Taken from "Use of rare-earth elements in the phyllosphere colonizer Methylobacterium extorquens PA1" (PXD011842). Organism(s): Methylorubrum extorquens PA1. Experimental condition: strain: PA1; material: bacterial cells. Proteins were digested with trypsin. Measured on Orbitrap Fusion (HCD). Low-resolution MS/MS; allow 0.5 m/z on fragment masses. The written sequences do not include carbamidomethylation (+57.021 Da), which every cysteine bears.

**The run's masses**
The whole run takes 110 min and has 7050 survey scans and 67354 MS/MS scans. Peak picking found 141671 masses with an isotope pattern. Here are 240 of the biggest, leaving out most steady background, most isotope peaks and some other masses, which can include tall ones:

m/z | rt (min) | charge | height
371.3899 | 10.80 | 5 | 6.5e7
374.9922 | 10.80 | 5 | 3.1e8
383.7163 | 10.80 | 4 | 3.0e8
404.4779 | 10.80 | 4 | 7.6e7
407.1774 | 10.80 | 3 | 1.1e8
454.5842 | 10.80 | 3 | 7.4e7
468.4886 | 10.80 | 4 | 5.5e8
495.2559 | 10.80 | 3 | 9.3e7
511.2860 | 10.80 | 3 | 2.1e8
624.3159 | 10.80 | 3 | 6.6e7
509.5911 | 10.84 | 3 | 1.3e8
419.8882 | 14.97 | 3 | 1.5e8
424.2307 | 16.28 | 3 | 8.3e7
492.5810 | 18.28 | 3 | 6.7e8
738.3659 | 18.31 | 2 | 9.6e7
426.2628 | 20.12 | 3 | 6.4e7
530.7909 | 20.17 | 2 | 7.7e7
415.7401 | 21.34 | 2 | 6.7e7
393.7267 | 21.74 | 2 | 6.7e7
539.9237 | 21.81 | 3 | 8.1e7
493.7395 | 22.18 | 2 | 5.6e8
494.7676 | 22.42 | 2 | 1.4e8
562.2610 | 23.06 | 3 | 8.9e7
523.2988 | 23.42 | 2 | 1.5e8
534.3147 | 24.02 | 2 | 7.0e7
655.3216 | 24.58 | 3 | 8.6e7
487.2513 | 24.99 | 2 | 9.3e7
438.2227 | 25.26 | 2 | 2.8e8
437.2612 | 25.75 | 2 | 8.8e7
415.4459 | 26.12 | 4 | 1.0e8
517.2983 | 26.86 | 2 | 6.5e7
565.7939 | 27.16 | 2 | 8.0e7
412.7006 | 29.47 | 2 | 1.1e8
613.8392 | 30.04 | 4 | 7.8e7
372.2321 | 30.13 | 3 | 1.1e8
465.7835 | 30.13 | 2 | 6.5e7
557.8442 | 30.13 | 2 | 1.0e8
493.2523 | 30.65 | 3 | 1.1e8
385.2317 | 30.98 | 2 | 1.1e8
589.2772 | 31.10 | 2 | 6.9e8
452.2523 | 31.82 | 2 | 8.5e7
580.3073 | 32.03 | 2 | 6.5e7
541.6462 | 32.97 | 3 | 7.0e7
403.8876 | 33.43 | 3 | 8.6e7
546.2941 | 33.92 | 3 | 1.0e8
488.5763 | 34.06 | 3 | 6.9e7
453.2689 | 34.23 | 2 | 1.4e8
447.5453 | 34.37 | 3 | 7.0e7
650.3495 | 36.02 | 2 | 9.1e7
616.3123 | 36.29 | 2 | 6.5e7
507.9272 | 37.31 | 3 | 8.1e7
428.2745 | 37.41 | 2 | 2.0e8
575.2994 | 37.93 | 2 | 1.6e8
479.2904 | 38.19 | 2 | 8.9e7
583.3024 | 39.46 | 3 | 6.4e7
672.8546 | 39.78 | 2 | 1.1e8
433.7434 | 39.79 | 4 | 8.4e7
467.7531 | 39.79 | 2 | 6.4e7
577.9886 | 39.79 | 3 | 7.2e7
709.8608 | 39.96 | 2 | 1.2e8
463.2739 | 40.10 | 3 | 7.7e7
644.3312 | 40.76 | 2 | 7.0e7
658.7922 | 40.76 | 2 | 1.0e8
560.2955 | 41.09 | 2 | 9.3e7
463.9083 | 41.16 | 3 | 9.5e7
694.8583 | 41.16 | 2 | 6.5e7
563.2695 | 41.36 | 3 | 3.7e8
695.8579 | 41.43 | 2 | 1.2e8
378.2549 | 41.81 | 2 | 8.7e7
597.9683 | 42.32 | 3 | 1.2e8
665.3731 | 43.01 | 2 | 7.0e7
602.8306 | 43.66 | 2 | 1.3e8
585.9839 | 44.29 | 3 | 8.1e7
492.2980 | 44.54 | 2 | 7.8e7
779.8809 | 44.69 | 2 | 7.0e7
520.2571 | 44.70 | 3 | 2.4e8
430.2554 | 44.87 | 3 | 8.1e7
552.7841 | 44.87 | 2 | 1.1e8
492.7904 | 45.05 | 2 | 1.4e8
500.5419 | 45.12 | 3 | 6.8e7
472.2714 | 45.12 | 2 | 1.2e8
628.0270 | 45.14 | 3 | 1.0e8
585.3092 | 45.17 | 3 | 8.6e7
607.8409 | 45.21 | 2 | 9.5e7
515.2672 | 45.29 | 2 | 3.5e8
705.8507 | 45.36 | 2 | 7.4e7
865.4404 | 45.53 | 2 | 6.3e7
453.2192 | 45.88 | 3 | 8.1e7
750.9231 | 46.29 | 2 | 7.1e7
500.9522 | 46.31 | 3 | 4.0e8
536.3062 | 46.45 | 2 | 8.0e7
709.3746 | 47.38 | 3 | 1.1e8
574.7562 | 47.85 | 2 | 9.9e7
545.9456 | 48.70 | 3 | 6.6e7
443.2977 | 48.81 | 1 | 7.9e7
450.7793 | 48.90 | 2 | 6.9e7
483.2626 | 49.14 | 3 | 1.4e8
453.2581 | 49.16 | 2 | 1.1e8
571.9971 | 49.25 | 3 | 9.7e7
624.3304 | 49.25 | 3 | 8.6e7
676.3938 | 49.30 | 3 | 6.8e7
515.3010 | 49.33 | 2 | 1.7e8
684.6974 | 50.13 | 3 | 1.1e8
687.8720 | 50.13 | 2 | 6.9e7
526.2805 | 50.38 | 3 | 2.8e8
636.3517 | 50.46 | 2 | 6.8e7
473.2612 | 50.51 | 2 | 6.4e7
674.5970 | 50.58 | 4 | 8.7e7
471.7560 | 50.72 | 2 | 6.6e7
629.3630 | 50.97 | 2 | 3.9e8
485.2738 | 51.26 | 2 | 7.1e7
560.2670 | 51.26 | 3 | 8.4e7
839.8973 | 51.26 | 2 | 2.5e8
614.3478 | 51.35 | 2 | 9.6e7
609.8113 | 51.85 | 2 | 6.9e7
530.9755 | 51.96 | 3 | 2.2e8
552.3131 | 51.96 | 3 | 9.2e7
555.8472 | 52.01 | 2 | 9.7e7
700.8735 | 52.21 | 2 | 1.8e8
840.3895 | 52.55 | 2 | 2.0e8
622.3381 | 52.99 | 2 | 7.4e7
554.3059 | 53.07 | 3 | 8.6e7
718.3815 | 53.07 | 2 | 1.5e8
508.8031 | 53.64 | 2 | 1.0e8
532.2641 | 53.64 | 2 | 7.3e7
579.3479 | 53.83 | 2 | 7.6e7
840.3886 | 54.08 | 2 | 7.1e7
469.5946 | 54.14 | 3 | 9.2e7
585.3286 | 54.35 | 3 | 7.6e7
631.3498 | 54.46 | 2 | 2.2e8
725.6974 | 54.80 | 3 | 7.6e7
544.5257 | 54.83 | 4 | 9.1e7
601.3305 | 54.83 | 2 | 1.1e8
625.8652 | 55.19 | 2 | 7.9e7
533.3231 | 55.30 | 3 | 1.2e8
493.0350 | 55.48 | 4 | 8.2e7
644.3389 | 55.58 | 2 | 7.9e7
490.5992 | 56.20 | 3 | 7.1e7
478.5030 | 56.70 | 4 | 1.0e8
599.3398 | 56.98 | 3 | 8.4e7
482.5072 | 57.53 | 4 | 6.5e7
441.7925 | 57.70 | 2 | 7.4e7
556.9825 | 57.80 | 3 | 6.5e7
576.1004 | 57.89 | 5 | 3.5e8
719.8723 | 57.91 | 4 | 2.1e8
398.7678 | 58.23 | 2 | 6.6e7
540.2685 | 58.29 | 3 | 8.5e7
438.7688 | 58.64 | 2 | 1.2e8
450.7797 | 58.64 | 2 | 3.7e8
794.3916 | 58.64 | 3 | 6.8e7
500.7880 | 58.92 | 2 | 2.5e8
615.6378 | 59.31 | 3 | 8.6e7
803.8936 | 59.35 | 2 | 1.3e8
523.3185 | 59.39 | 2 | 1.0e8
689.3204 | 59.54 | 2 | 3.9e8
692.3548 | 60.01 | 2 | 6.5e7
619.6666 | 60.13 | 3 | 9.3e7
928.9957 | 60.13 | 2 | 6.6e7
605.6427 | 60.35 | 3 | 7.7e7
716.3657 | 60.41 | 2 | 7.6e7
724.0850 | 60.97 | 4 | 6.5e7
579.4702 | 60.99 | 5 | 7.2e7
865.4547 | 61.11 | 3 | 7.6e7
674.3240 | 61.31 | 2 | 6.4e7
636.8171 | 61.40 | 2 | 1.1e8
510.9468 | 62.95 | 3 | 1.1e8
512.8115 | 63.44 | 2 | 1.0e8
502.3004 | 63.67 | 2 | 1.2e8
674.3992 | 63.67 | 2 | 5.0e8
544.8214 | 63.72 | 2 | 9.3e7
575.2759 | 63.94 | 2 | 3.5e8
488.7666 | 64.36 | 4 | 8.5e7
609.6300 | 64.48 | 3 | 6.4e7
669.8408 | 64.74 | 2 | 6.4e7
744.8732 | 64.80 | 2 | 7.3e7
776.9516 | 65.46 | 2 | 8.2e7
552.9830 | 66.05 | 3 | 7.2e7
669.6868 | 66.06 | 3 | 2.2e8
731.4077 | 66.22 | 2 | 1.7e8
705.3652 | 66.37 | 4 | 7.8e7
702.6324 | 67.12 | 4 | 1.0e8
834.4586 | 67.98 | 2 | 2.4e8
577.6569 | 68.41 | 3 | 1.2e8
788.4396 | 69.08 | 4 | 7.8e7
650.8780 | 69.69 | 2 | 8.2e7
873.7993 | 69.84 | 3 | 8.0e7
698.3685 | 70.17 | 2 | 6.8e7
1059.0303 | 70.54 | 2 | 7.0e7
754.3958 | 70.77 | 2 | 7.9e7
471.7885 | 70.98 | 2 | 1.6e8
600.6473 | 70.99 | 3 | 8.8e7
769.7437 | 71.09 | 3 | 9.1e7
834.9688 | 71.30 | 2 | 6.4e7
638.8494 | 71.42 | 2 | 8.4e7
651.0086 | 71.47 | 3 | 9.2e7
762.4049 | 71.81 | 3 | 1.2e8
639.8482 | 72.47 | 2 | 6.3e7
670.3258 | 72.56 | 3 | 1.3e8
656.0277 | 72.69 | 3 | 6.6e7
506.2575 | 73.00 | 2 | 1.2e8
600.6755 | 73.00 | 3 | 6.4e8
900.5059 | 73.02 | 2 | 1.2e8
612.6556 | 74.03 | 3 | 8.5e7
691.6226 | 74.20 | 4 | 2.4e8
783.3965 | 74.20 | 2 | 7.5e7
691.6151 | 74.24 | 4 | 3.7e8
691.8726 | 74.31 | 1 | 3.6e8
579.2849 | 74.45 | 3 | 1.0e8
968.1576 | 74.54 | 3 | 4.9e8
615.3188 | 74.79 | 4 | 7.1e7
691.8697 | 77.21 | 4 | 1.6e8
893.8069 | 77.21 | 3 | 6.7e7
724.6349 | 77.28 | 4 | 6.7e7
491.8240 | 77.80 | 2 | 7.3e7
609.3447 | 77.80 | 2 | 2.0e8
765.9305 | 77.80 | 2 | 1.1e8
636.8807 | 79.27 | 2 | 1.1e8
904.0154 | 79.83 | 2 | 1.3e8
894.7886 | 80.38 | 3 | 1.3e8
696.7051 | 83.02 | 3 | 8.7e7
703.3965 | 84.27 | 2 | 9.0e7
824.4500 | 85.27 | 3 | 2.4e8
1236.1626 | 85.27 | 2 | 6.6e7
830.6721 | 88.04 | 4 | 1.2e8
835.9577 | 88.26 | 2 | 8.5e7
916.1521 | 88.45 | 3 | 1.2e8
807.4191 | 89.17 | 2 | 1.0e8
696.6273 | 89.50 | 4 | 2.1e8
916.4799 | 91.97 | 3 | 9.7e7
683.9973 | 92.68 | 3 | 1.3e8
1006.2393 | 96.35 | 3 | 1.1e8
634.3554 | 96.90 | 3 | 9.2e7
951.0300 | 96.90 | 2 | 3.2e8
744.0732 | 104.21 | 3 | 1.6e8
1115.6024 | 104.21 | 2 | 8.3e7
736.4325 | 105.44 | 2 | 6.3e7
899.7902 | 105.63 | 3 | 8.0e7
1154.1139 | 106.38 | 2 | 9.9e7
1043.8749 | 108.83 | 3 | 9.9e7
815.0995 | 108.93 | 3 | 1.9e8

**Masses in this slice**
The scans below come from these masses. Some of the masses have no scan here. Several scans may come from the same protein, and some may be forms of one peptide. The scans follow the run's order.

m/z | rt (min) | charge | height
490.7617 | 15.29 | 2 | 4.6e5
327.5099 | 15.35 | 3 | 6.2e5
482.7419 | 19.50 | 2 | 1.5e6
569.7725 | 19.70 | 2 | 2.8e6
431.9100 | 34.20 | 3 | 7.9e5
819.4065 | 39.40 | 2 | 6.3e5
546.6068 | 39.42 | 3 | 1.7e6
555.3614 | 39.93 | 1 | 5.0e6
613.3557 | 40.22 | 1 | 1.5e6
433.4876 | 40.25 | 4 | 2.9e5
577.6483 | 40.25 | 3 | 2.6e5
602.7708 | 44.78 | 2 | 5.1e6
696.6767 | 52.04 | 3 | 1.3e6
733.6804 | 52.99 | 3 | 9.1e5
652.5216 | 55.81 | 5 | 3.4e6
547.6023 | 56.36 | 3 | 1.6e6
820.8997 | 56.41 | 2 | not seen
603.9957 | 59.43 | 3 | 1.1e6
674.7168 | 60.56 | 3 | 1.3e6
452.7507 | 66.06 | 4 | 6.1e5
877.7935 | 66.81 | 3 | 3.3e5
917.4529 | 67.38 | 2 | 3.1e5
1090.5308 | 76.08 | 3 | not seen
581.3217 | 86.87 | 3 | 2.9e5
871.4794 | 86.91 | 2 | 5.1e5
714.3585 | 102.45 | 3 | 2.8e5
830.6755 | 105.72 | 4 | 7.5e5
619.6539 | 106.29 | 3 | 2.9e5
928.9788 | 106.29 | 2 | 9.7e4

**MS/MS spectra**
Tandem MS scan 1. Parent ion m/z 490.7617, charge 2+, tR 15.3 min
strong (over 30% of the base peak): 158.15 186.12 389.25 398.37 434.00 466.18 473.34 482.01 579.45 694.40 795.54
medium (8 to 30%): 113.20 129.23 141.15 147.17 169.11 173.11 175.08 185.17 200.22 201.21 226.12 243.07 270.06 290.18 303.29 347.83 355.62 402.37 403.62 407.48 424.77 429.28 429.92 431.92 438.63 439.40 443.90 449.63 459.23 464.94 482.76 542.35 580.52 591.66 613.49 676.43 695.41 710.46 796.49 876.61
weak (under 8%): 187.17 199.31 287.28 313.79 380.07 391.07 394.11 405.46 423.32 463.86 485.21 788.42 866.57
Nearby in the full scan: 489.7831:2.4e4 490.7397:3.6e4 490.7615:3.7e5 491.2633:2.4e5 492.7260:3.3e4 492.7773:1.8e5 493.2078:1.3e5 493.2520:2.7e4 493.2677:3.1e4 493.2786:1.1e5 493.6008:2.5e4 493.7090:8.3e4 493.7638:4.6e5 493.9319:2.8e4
Annotated peaks:
158.15  a2
795.54  y6
398.37  y6^2
434.00  y7^2
694.40  y5
579.45  y4
186.12  b2
482.01  parent-18^2
466.18  y3
175.08  y1
796.49  y6 isotope
695.41  y5 isotope
169.11  b2-17
303.29  y2
290.18  y4^2
347.83  y5^2
270.06  b3-17
580.52  y4 isotope
402.37  b4
676.43  y5-18
287.28  b3
788.42  b7-18
866.57  y7
Likeliest peptide: NATDLYKR [99%]
Protein: DUF305 domain-containing protein (BK022_13360, A0A1S1P4R1, Methylorubrum extorquens)

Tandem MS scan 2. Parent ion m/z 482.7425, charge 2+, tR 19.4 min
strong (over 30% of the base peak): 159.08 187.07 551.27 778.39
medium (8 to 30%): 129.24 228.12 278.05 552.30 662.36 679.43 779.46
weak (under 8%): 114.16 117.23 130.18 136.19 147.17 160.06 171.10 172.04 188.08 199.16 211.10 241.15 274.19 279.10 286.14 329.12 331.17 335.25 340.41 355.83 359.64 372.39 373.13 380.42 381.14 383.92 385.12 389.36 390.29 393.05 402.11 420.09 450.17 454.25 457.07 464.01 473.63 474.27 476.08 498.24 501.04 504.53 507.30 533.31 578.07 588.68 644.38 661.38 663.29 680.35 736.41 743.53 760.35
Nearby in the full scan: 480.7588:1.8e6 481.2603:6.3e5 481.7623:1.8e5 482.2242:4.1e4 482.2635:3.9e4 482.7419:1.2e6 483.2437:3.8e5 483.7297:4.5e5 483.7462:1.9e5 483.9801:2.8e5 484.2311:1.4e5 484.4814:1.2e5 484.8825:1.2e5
Annotated peaks:
159.08  a2
187.07  b2
778.39  y7
551.27  y5
278.05  y2
662.36  y6-17
679.43  y6
779.46  y7 isotope
129.24  y1-18
552.30  y5 isotope
450.17  y4
147.17  y1
661.38  y6-18
286.14  b3
663.29  y6-17 isotope
533.31  y5-18
680.35  y6 isotope
760.35  y7-18
498.24  b5-17
Likeliest peptide: SVVQTGDMK [99%]
Protein: DUF305 domain-containing protein (BK022_13360, A0A1S1P4R1, Methylorubrum extorquens)

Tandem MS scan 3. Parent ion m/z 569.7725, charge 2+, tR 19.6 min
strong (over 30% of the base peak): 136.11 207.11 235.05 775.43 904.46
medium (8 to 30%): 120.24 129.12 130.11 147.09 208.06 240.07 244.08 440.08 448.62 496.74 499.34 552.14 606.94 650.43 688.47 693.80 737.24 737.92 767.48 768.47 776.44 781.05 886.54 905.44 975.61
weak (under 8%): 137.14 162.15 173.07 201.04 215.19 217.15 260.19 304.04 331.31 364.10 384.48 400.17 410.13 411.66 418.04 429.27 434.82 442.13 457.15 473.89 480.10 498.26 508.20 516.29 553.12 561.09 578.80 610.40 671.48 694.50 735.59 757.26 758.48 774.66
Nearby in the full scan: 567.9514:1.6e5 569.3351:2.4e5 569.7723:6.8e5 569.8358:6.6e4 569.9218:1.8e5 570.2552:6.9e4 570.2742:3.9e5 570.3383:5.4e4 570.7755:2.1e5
Annotated peaks:
207.11  a2
235.05  b2
904.46  y9
775.43  y8
129.12  y1-18
688.47  y7
737.24  b7
905.44  y9 isotope
776.44  y8 isotope
147.09  y1
886.54  y9-18
975.61  y10
499.34  y5-17
516.29  y5
757.26  y8-18
260.19  y2
217.15  b2-18
364.10  b3
331.31  y3
508.20  b5
671.48  y7-17
Likeliest peptide: YAESGDNAALK [99%]
Protein: DUF305 domain-containing protein (BK022_13360, A0A1S1P4R1, Methylorubrum extorquens)

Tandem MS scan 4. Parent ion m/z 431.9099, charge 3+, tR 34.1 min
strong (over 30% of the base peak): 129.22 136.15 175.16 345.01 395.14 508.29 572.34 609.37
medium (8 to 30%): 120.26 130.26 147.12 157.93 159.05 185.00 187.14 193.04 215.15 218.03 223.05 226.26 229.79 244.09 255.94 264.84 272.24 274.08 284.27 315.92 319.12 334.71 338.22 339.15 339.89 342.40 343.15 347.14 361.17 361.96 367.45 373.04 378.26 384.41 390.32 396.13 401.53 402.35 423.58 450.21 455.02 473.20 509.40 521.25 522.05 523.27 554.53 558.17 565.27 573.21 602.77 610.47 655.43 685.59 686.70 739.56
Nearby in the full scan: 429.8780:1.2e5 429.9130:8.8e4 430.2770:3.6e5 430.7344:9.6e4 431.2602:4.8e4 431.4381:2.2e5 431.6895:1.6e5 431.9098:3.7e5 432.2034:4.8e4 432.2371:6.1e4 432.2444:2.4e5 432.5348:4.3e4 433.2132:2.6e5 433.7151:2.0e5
Annotated peaks: no assignments
Likeliest peptide: unassigned

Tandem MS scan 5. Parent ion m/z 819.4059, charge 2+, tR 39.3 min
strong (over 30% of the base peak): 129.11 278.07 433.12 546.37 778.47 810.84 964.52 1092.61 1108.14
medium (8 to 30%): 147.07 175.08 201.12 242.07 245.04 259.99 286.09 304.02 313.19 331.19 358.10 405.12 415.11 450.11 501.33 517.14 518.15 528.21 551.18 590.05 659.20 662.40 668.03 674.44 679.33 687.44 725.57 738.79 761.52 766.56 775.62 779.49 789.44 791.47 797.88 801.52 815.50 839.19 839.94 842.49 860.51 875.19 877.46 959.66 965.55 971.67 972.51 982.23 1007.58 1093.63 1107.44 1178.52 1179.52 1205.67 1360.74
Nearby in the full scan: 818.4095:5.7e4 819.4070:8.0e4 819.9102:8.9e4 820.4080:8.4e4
Against scan 2, the neutral mass is about 673.33 Da heavier. Recurring here: that scan's y1, y2, y4, y5, y6 and y7. Shifted by that mass: scan 2's b2 to 860.51 (b8 here), b3 to 959.66 (b9 here).
Annotated peaks:
964.52  y9
810.84  parent-18^2
1092.61  y10
278.07  y2
433.12  b4
778.47  y7
129.11  y1-18
546.37  b5
1360.74  b13
518.15  a5
147.07  y1
1205.67  y11
679.33  y6
877.46  y8
959.66  b9
551.18  y5
1093.63  y10 isotope
304.02  b3
450.11  y4
965.55  y9 isotope
761.52  b7
528.21  b5-18
286.09  b3-18
415.11  b4-18
725.57  y13^2
779.49  y7 isotope
405.12  a4
860.51  b8
674.44  b6
668.03  y12^2
842.49  b8-18
662.40  y6-17
Likeliest peptide: TSDELKSVVQTGDMK [99%]
Protein: DUF305 domain-containing protein (BK022_13360, A0A1S1P4R1, Methylorubrum extorquens)

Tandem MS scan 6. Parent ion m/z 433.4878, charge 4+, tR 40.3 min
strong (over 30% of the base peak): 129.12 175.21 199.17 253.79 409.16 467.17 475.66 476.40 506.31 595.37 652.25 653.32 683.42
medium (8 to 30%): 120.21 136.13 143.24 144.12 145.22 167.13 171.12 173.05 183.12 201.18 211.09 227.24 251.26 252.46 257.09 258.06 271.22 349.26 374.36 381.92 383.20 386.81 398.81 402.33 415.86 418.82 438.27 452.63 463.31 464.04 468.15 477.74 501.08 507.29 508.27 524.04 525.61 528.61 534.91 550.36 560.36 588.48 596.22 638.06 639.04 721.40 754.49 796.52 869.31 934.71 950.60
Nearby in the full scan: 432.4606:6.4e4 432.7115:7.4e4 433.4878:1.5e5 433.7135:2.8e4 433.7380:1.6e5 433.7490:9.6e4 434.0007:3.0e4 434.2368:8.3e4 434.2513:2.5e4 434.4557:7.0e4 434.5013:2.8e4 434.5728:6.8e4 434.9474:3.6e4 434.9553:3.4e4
Annotated peaks:
129.12  b2
467.17  y8^2
175.21  y1
683.42  y6
796.52  y7
638.06  y11^2
524.04  y9^2
398.81  y7^2
383.20  y3
588.48  y10^2
Likeliest peptide: GAGVTAVEIHLSNVHAR [99%]
Protein: 3-dehydroquinate dehydratase (aroQ, A0A1S1P2F7, Methylorubrum extorquens)

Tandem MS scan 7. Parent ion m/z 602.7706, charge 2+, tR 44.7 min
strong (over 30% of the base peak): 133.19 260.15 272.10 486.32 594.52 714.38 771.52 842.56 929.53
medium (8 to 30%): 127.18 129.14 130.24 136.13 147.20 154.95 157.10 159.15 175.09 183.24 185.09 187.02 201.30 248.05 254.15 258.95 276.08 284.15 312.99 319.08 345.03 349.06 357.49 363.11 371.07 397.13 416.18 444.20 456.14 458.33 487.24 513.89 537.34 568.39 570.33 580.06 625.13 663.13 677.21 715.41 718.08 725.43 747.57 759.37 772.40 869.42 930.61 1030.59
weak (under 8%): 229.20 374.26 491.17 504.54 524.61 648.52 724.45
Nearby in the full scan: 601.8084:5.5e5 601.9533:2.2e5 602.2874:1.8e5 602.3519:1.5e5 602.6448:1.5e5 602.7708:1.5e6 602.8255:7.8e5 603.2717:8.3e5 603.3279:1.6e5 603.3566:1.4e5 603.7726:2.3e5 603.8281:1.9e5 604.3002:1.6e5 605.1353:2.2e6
Annotated peaks:
486.32  y4
771.52  y7
714.38  y6
929.53  y9
842.56  y8
260.15  y2
416.18  b4-18
930.61  y9 isotope
276.08  b2
345.03  b3-18
772.40  y7 isotope
715.41  y6 isotope
487.24  y4 isotope
248.05  a2
363.11  b3
147.20  y1
129.14  y1-18
491.17  b5
Likeliest peptide: DCSAGPMPEIK [99%]
Protein: 4-aminobutyrate aminotransferase (BK022_07610, A0A1S1P7B8, Methylorubrum extorquens)

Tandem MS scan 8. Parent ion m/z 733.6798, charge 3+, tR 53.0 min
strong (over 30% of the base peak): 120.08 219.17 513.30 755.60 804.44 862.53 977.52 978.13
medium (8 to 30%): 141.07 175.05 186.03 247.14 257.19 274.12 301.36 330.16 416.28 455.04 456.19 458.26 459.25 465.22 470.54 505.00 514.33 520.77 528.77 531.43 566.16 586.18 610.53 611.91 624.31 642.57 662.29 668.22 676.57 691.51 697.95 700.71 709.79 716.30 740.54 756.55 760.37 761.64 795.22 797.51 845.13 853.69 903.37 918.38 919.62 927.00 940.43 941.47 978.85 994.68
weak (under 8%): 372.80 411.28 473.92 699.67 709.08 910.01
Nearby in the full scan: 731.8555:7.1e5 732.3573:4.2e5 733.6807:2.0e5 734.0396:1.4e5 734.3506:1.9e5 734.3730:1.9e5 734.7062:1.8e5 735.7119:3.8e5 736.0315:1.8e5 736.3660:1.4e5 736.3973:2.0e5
Annotated peaks:
513.30  y5
755.60  y7
120.08  F immonium
756.55  y7 isotope
642.57  y6
257.19  y2-17 or y5^2
940.43  y9
566.16  b11^2
514.33  y5 isotope
994.68  y10-17
624.31  y6-18
175.05  y1
903.37  b8
274.12  y2
416.28  y4
910.01  y18^2
Likeliest peptide: AHTAFDEMNGGGAGQLEPAAVR [90%]
Protein: Circularly permuted type 2 ATP-grasp protein (BK022_10335, A0A1S1P613, Methylorubrum extorquens)

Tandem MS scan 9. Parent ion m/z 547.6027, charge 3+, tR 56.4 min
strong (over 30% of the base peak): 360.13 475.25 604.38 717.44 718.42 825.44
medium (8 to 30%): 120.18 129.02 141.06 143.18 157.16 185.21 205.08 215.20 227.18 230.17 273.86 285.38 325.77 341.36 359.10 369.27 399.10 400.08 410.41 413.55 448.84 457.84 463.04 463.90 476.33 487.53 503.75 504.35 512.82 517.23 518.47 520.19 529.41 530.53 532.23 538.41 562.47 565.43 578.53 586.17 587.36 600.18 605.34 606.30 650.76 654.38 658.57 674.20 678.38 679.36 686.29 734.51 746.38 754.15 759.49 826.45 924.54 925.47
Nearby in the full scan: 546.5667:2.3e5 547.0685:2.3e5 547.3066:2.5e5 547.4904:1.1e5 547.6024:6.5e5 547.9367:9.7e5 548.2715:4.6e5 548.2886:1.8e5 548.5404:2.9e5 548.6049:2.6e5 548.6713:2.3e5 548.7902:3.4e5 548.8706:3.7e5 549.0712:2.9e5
Annotated peaks:
604.38  y5
717.44  y6
475.25  y4
360.13  y3
825.44  b7
718.42  y6 isotope
120.18  F immonium
924.54  b8
678.38  b6
605.34  y5 isotope
826.45  b7 isotope
463.04  b8^2
679.36  b6 isotope
157.16  y1-18
476.33  y4 isotope
413.55  b7^2
Likeliest peptide: TGEKDFFVLEDNAR [90%]
Protein: Circularly permuted type 2 ATP-grasp protein (BK022_10335, A0A1S1P613, Methylorubrum extorquens)

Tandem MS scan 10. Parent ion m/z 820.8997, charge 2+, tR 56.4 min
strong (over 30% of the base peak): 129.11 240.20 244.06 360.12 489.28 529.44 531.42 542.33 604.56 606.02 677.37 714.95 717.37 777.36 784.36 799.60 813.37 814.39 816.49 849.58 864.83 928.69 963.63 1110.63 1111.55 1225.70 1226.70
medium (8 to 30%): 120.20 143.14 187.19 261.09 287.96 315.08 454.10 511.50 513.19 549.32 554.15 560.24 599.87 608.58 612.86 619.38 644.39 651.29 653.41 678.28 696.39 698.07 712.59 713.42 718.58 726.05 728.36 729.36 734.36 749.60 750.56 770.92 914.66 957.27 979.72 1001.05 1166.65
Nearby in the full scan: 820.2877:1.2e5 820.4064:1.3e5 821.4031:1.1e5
Annotated peaks:
1225.70  y10
717.37  y6
677.37  y11^2
963.63  y8
1226.70  y10 isotope
360.12  y3
531.42  b5
816.49  y7
604.56  y5 or y10-18^2
1110.63  y9
513.19  b5-18
1166.65  b10
120.20  F immonium
287.96  b3
Likeliest peptide: TGEKDFFVLEDNAR [99%]
Protein: Circularly permuted type 2 ATP-grasp protein (BK022_10335, A0A1S1P613, Methylorubrum extorquens)

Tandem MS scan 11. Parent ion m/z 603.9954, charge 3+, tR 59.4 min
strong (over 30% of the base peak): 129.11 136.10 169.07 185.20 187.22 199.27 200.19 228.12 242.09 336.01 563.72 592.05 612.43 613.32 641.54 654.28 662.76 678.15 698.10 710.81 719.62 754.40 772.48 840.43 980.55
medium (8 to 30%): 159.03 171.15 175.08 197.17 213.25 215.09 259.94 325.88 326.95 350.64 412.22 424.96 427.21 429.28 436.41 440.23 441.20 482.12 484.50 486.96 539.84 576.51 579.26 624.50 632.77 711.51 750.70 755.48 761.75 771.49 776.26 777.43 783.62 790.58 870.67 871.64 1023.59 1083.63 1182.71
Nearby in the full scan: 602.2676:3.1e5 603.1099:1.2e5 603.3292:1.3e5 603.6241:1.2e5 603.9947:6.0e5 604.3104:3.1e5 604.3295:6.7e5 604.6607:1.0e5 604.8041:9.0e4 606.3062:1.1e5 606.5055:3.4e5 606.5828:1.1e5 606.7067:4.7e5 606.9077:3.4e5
Annotated peaks: no assignments
Likeliest peptide: unknown

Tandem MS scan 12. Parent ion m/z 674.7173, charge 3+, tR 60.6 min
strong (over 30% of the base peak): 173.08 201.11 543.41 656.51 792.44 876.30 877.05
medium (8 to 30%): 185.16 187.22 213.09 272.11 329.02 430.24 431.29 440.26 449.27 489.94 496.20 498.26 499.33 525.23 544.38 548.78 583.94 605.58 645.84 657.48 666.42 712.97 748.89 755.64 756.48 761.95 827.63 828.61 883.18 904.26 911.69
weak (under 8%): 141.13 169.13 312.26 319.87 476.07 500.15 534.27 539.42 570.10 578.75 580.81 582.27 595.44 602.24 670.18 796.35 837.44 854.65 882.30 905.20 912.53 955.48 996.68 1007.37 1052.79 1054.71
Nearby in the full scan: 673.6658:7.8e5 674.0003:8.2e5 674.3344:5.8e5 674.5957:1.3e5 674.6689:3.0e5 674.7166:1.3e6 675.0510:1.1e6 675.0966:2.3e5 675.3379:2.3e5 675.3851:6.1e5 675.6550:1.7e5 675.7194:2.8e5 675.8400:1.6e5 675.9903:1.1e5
Annotated peaks:
876.30  y17^2
201.11  b2
543.41  y5
173.08  a2
656.51  y6
792.44  y15^2
430.24  y4
827.63  y16^2
911.69  y18^2
329.02  y3 or y6^2
755.64  y7
657.48  y6 isotope
748.89  y14^2
440.26  b5
544.38  y5 isotope
272.11  b3
525.23  y5-18 or b11-18^2
431.29  y4 isotope
712.97  y13^2
645.84  y19^3
955.48  y9
854.65  y8
534.27  b11^2
1052.79  y10
312.26  y3-17
Likeliest peptide: SLAPASATRDPTVVLLTPGR [99%]
Protein: Circularly permuted type 2 ATP-grasp protein (BK022_10335, A0A1S1P613, Methylorubrum extorquens)

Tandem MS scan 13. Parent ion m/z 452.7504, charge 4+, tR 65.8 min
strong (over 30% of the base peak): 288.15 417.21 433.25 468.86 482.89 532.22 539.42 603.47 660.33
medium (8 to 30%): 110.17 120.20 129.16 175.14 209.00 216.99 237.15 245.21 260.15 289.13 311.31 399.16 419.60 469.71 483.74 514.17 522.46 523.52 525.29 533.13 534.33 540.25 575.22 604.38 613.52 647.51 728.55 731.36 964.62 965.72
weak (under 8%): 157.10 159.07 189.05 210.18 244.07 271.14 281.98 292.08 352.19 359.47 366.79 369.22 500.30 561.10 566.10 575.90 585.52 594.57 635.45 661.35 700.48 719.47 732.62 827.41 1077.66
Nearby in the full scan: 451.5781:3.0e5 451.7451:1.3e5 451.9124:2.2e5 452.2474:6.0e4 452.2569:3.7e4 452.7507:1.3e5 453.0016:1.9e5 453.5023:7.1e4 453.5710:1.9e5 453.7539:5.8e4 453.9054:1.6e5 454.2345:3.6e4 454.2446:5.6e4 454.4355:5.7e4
Annotated peaks:
482.89  b8^2
539.42  b9^2
433.25  b7^2
532.22  y4
288.15  y2
660.33  y6
603.47  b11^2
417.21  y3
175.14  y1
533.13  y4 isotope
575.22  b10^2
731.36  y7
237.15  b2
120.20  F immonium
514.17  y4-18
311.31  b5^2
964.62  b8
399.16  y3-18
271.14  y2-17
661.35  y6 isotope
1077.66  b9
157.10  y1-18
352.19  b3
700.48  b6-18
Likeliest peptide: HVDLRPFVLAGADEIR [99%]
Protein: Circularly permuted type 2 ATP-grasp protein (BK022_10335, A0A1S1P613, Methylorubrum extorquens)

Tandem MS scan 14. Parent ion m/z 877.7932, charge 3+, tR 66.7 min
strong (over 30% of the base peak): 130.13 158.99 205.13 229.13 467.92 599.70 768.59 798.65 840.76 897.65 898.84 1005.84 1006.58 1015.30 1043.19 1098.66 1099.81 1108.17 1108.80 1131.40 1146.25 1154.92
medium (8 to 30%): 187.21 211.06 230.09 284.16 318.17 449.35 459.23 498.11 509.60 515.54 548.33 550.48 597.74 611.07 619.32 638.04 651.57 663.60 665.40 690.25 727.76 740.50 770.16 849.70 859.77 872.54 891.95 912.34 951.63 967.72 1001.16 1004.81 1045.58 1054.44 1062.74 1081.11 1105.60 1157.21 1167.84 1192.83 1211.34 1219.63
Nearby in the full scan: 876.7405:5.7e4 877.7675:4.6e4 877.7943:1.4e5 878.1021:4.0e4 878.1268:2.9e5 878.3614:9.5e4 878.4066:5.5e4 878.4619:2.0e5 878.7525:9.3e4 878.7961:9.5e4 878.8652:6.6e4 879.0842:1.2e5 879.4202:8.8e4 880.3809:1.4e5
Annotated peaks:
1015.30  b21^2
158.99  W immonium
205.13  y2
798.65  b8
599.70  b12^2
1108.17  b22^2
897.65  b9
1105.60  y10
318.17  y3
1219.63  y12
187.21  y2-18
449.35  b9^2
665.40  y13-18^2
284.16  b3
Likeliest peptide: VALKEGSLVVNSSQGGGTKDTWVLDA [90%]
Protein: Circularly permuted type 2 ATP-grasp protein (BK022_10335, A0A1S1P613, Methylorubrum extorquens)

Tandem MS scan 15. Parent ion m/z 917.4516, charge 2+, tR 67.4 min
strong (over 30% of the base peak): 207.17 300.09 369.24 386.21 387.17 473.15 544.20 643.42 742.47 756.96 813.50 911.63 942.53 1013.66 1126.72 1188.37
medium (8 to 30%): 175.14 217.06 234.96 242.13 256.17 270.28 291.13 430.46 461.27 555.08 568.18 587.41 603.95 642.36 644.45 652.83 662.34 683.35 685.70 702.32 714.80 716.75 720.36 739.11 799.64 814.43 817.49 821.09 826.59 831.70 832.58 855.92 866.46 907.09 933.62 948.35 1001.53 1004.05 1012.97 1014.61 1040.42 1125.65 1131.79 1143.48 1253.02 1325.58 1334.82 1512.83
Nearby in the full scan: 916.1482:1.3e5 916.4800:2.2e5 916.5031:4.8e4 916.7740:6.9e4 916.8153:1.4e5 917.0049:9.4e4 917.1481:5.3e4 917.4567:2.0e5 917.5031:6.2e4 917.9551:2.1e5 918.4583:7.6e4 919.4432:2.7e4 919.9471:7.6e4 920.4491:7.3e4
Annotated peaks:
1013.66  y10
942.53  y9
756.96  y15^2
813.50  y8
473.15  y4
742.47  y7
386.21  y3
544.20  y5
1126.72  y11
207.17  a2
643.42  y6
369.24  y3-17
1014.61  y10 isotope
1512.83  y15
217.06  b2-18
175.14  y1
814.43  y8 isotope
644.45  y6 isotope
Likeliest peptide: SFSPDSSLAEAVVASPNR [99%]
Protein: N-acetylmuramoyl-L-alanine amidase (KEC54_04715, A0AAX3WJM6, Methylorubrum extorquens)

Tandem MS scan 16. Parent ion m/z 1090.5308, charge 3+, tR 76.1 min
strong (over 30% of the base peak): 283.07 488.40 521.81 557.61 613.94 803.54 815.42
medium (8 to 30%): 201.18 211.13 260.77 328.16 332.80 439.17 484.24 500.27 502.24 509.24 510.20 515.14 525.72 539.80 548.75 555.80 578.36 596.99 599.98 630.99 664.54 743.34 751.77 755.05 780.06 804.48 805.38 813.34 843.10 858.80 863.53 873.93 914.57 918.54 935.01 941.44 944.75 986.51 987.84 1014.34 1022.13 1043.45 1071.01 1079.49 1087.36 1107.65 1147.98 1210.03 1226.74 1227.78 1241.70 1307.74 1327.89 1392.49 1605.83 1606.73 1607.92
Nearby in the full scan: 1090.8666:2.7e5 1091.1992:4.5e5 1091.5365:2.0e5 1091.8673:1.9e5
Annotated peaks:
557.61  b10^2
521.81  b9^2
815.42  b7
803.54  y16^2
613.94  b11^2
488.40  y4
1079.49  y20^2
858.80  y8 or y17-18^2
986.51  y10
743.34  y7
914.57  b8
1226.74  b11
755.05  y15^2
500.27  b4
1605.83  y16
1307.74  y13
Likeliest peptide: CPNKDAEVQAIFYQPNSGYTGADGVVVEIK [99%]
Protein: 4-aminobutyrate aminotransferase (BK022_07610, A0A1S1P7B8, Methylorubrum extorquens)

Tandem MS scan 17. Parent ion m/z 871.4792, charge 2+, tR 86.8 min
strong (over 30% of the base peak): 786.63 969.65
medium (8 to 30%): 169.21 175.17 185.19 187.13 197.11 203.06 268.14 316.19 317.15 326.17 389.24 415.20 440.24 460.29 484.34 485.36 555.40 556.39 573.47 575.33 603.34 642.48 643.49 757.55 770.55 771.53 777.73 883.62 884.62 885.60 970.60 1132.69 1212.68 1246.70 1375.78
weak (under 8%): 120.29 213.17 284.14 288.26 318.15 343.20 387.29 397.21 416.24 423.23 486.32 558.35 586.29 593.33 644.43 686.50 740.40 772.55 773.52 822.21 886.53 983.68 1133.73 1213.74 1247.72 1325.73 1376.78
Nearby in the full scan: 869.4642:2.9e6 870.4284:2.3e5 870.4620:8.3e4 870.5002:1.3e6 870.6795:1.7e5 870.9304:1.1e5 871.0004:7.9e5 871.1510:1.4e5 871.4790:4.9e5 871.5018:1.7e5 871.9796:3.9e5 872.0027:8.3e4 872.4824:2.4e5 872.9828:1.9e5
Annotated peaks:
969.65  y9
786.63  y14^2
970.60  y9 isotope
1375.78  y12
1246.70  y11
1132.69  y10
175.17  y1
757.55  y7
573.47  y5
556.39  y5-17
268.14  b3
555.40  y5-18
460.29  y4
389.24  y3
822.21  y15^2
1133.73  y10 isotope
288.26  y2
1247.72  y11 isotope
1376.78  y12 isotope
1325.73  a13
686.50  y6
593.33  b6-17
Likeliest peptide: VAPVENYPDALLATLR [99%]
Protein: Circularly permuted type 2 ATP-grasp protein (BK022_10335, A0A1S1P613, Methylorubrum extorquens)

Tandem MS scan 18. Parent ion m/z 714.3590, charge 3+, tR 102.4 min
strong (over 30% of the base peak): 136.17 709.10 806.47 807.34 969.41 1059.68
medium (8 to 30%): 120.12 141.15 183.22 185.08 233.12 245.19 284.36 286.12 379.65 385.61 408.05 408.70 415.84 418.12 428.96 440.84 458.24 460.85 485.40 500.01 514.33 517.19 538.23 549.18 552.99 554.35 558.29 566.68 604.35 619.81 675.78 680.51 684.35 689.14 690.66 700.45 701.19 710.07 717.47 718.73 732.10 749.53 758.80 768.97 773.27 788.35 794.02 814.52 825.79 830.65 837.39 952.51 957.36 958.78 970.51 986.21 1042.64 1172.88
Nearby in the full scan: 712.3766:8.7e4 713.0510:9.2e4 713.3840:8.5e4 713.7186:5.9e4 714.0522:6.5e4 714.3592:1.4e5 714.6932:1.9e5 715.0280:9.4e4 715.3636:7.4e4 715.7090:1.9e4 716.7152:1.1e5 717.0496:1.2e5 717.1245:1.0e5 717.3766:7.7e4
Annotated peaks:
969.41  y8
806.47  y7
136.17  Y immonium
1059.68  b10
807.34  y7 isotope
970.51  y8 isotope
830.65  b8
700.45  b7-17
120.12  F immonium
717.47  b7
952.51  y8-17
549.18  y4
749.53  y6
1172.88  b11
183.22  b2-18
485.40  y8^2
Likeliest peptide: VTALNAFINDIYGAEECIK [99%]
Protein: Circularly permuted type 2 ATP-grasp protein (BK022_10335, A0A1S1P613, Methylorubrum extorquens)

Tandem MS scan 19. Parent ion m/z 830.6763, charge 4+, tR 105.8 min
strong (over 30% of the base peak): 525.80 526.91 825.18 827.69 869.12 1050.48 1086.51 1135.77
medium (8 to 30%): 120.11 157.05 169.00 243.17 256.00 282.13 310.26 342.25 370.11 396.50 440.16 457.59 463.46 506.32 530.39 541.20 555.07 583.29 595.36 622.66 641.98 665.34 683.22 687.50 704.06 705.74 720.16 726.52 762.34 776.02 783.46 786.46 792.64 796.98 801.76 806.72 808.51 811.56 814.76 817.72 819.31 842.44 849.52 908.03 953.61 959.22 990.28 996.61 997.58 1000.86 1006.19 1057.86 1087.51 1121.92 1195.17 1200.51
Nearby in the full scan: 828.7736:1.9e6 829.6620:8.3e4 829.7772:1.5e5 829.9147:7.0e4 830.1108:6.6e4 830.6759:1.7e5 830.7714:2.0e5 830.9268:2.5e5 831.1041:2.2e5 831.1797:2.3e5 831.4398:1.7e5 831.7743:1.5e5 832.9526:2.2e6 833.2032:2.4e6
Annotated peaks:
525.80  y9^2
1050.48  y9
1086.51  b19^2
1135.77  b20^2
783.46  y6
762.34  b6
1200.51  b10
120.11  F immonium
908.03  b15^2
1057.86  b18^2
Likeliest peptide: RLDDDFLDPLVFRPDSVLGVPGLMNAYER [99%]
Protein: Circularly permuted type 2 ATP-grasp protein (BK022_10335, A0A1S1P613, Methylorubrum extorquens)

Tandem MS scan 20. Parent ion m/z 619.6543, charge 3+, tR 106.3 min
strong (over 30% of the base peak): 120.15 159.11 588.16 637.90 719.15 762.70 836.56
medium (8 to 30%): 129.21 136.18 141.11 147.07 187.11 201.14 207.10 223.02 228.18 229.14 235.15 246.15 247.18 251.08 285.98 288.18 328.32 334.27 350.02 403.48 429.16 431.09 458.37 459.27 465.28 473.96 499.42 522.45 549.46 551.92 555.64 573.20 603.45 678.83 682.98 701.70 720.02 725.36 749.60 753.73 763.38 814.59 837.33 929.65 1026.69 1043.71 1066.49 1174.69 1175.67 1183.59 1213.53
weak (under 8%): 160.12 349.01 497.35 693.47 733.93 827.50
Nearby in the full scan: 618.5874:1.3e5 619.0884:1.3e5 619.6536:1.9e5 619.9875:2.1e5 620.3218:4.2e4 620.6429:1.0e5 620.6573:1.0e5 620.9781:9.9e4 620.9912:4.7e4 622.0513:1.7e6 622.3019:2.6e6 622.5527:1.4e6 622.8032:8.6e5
Annotated peaks:
762.70  y13^2
120.15  F immonium
159.11  a2
588.16  y10^2
719.15  y12^2
187.11  b2
129.21  y1-18
136.18  Y immonium
246.15  y2
334.27  b3
1174.69  y10
522.45  y9^2 or b9^2
229.14  y2-17
573.20  y5
458.37  y4
701.70  y6
147.07  y1
1043.71  y9
814.59  y7
465.28  b8^2 or y8^2
228.18  y2-18
328.32  y3-17
349.01  y9^3
Likeliest peptide: DAFSYVMDNLKDLVVK [99%]
Protein: Circularly permuted type 2 ATP-grasp protein (BK022_10335, A0A1S1P613, Methylorubrum extorquens)

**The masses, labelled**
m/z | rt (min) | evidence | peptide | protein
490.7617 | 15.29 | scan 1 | NATDLYKR | DUF305 domain-containing protein (A0A1S1P4R1)
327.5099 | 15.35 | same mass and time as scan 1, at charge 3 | NATDLYKR | DUF305 domain-containing protein (A0A1S1P4R1)
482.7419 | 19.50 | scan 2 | SVVQTGDMK | DUF305 domain-containing protein (A0A1S1P4R1)
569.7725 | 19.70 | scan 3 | YAESGDNAALK | DUF305 domain-containing protein (A0A1S1P4R1)
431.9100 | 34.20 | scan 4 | unknown | -
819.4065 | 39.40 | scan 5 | TSDELKSVVQTGDMK | DUF305 domain-containing protein (A0A1S1P4R1)
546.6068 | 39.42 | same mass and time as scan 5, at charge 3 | TSDELKSVVQTGDMK | DUF305 domain-containing protein (A0A1S1P4R1)
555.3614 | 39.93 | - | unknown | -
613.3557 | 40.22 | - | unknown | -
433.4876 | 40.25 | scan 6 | GAGVTAVEIHLSNVHAR | aroQ
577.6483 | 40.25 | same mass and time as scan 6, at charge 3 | GAGVTAVEIHLSNVHAR | aroQ
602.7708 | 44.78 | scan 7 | DCSAGPMPEIK | 4-aminobutyrate aminotransferase (A0A1S1P7B8)
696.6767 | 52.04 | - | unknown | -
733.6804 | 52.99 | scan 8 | AHTAFDEMNGGGAGQLEPAAVR | Circularly permuted type 2 ATP-grasp protein (A0A1S1P613)
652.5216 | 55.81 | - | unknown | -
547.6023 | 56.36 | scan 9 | TGEKDFFVLEDNAR | Circularly permuted type 2 ATP-grasp protein (A0A1S1P613)
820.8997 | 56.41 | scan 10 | TGEKDFFVLEDNAR | Circularly permuted type 2 ATP-grasp protein (A0A1S1P613)
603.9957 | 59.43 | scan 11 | unknown | -
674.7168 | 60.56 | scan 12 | SLAPASATRDPTVVLLTPGR | Circularly permuted type 2 ATP-grasp protein (A0A1S1P613)
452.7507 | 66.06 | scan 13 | HVDLRPFVLAGADEIR | Circularly permuted type 2 ATP-grasp protein (A0A1S1P613)
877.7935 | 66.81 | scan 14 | VALKEGSLVVNSSQGGGTKDTWVLDA | Circularly permuted type 2 ATP-grasp protein (A0A1S1P613)
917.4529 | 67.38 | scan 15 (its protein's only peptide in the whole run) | SFSPDSSLAEAVVASPNR | N-acetylmuramoyl-L-alanine amidase (A0AAX3WJM6) (rests on one peptide)
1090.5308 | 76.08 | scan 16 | CPNKDAEVQAIFYQPNSGYTGADGVVVEIK | 4-aminobutyrate aminotransferase (A0A1S1P7B8)
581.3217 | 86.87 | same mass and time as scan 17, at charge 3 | VAPVENYPDALLATLR | Circularly permuted type 2 ATP-grasp protein (A0A1S1P613)
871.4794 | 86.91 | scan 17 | VAPVENYPDALLATLR | Circularly permuted type 2 ATP-grasp protein (A0A1S1P613)
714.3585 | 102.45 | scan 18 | VTALNAFINDIYGAEECIK | Circularly permuted type 2 ATP-grasp protein (A0A1S1P613)
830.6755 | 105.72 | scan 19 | RLDDDFLDPLVFRPDSVLGVPGLMNAYER | Circularly permuted type 2 ATP-grasp protein (A0A1S1P613)
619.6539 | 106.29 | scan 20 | DAFSYVMDNLKDLVVK | Circularly permuted type 2 ATP-grasp protein (A0A1S1P613)
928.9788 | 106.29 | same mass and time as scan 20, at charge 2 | DAFSYVMDNLKDLVVK | Circularly permuted type 2 ATP-grasp protein (A0A1S1P613)

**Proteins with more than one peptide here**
- Scans 1, 2, 3 and 5: 4 peptides of DUF305 domain-containing protein (BK022_13360, A0A1S1P4R1, Methylorubrum extorquens). These scans cover residues 85-99 and 139-157 of its 181 residues.
- Scans 7 and 16: 2 peptides of 4-aminobutyrate aminotransferase (BK022_07610, A0A1S1P7B8, Methylorubrum extorquens). These scans cover residues 62-72 and 97-126 of its 157 residues.
- Scans 8, 9, 10, 12, 13, 14, 17, 18, 19 and 20: 9 peptides of Circularly permuted type 2 ATP-grasp protein (BK022_10335, A0A1S1P613, Methylorubrum extorquens). These scans cover residues 2-23, 97-115, 155-168, 196-231, 280-308, 357-372, 430-445 and 454-479 of its 479 residues.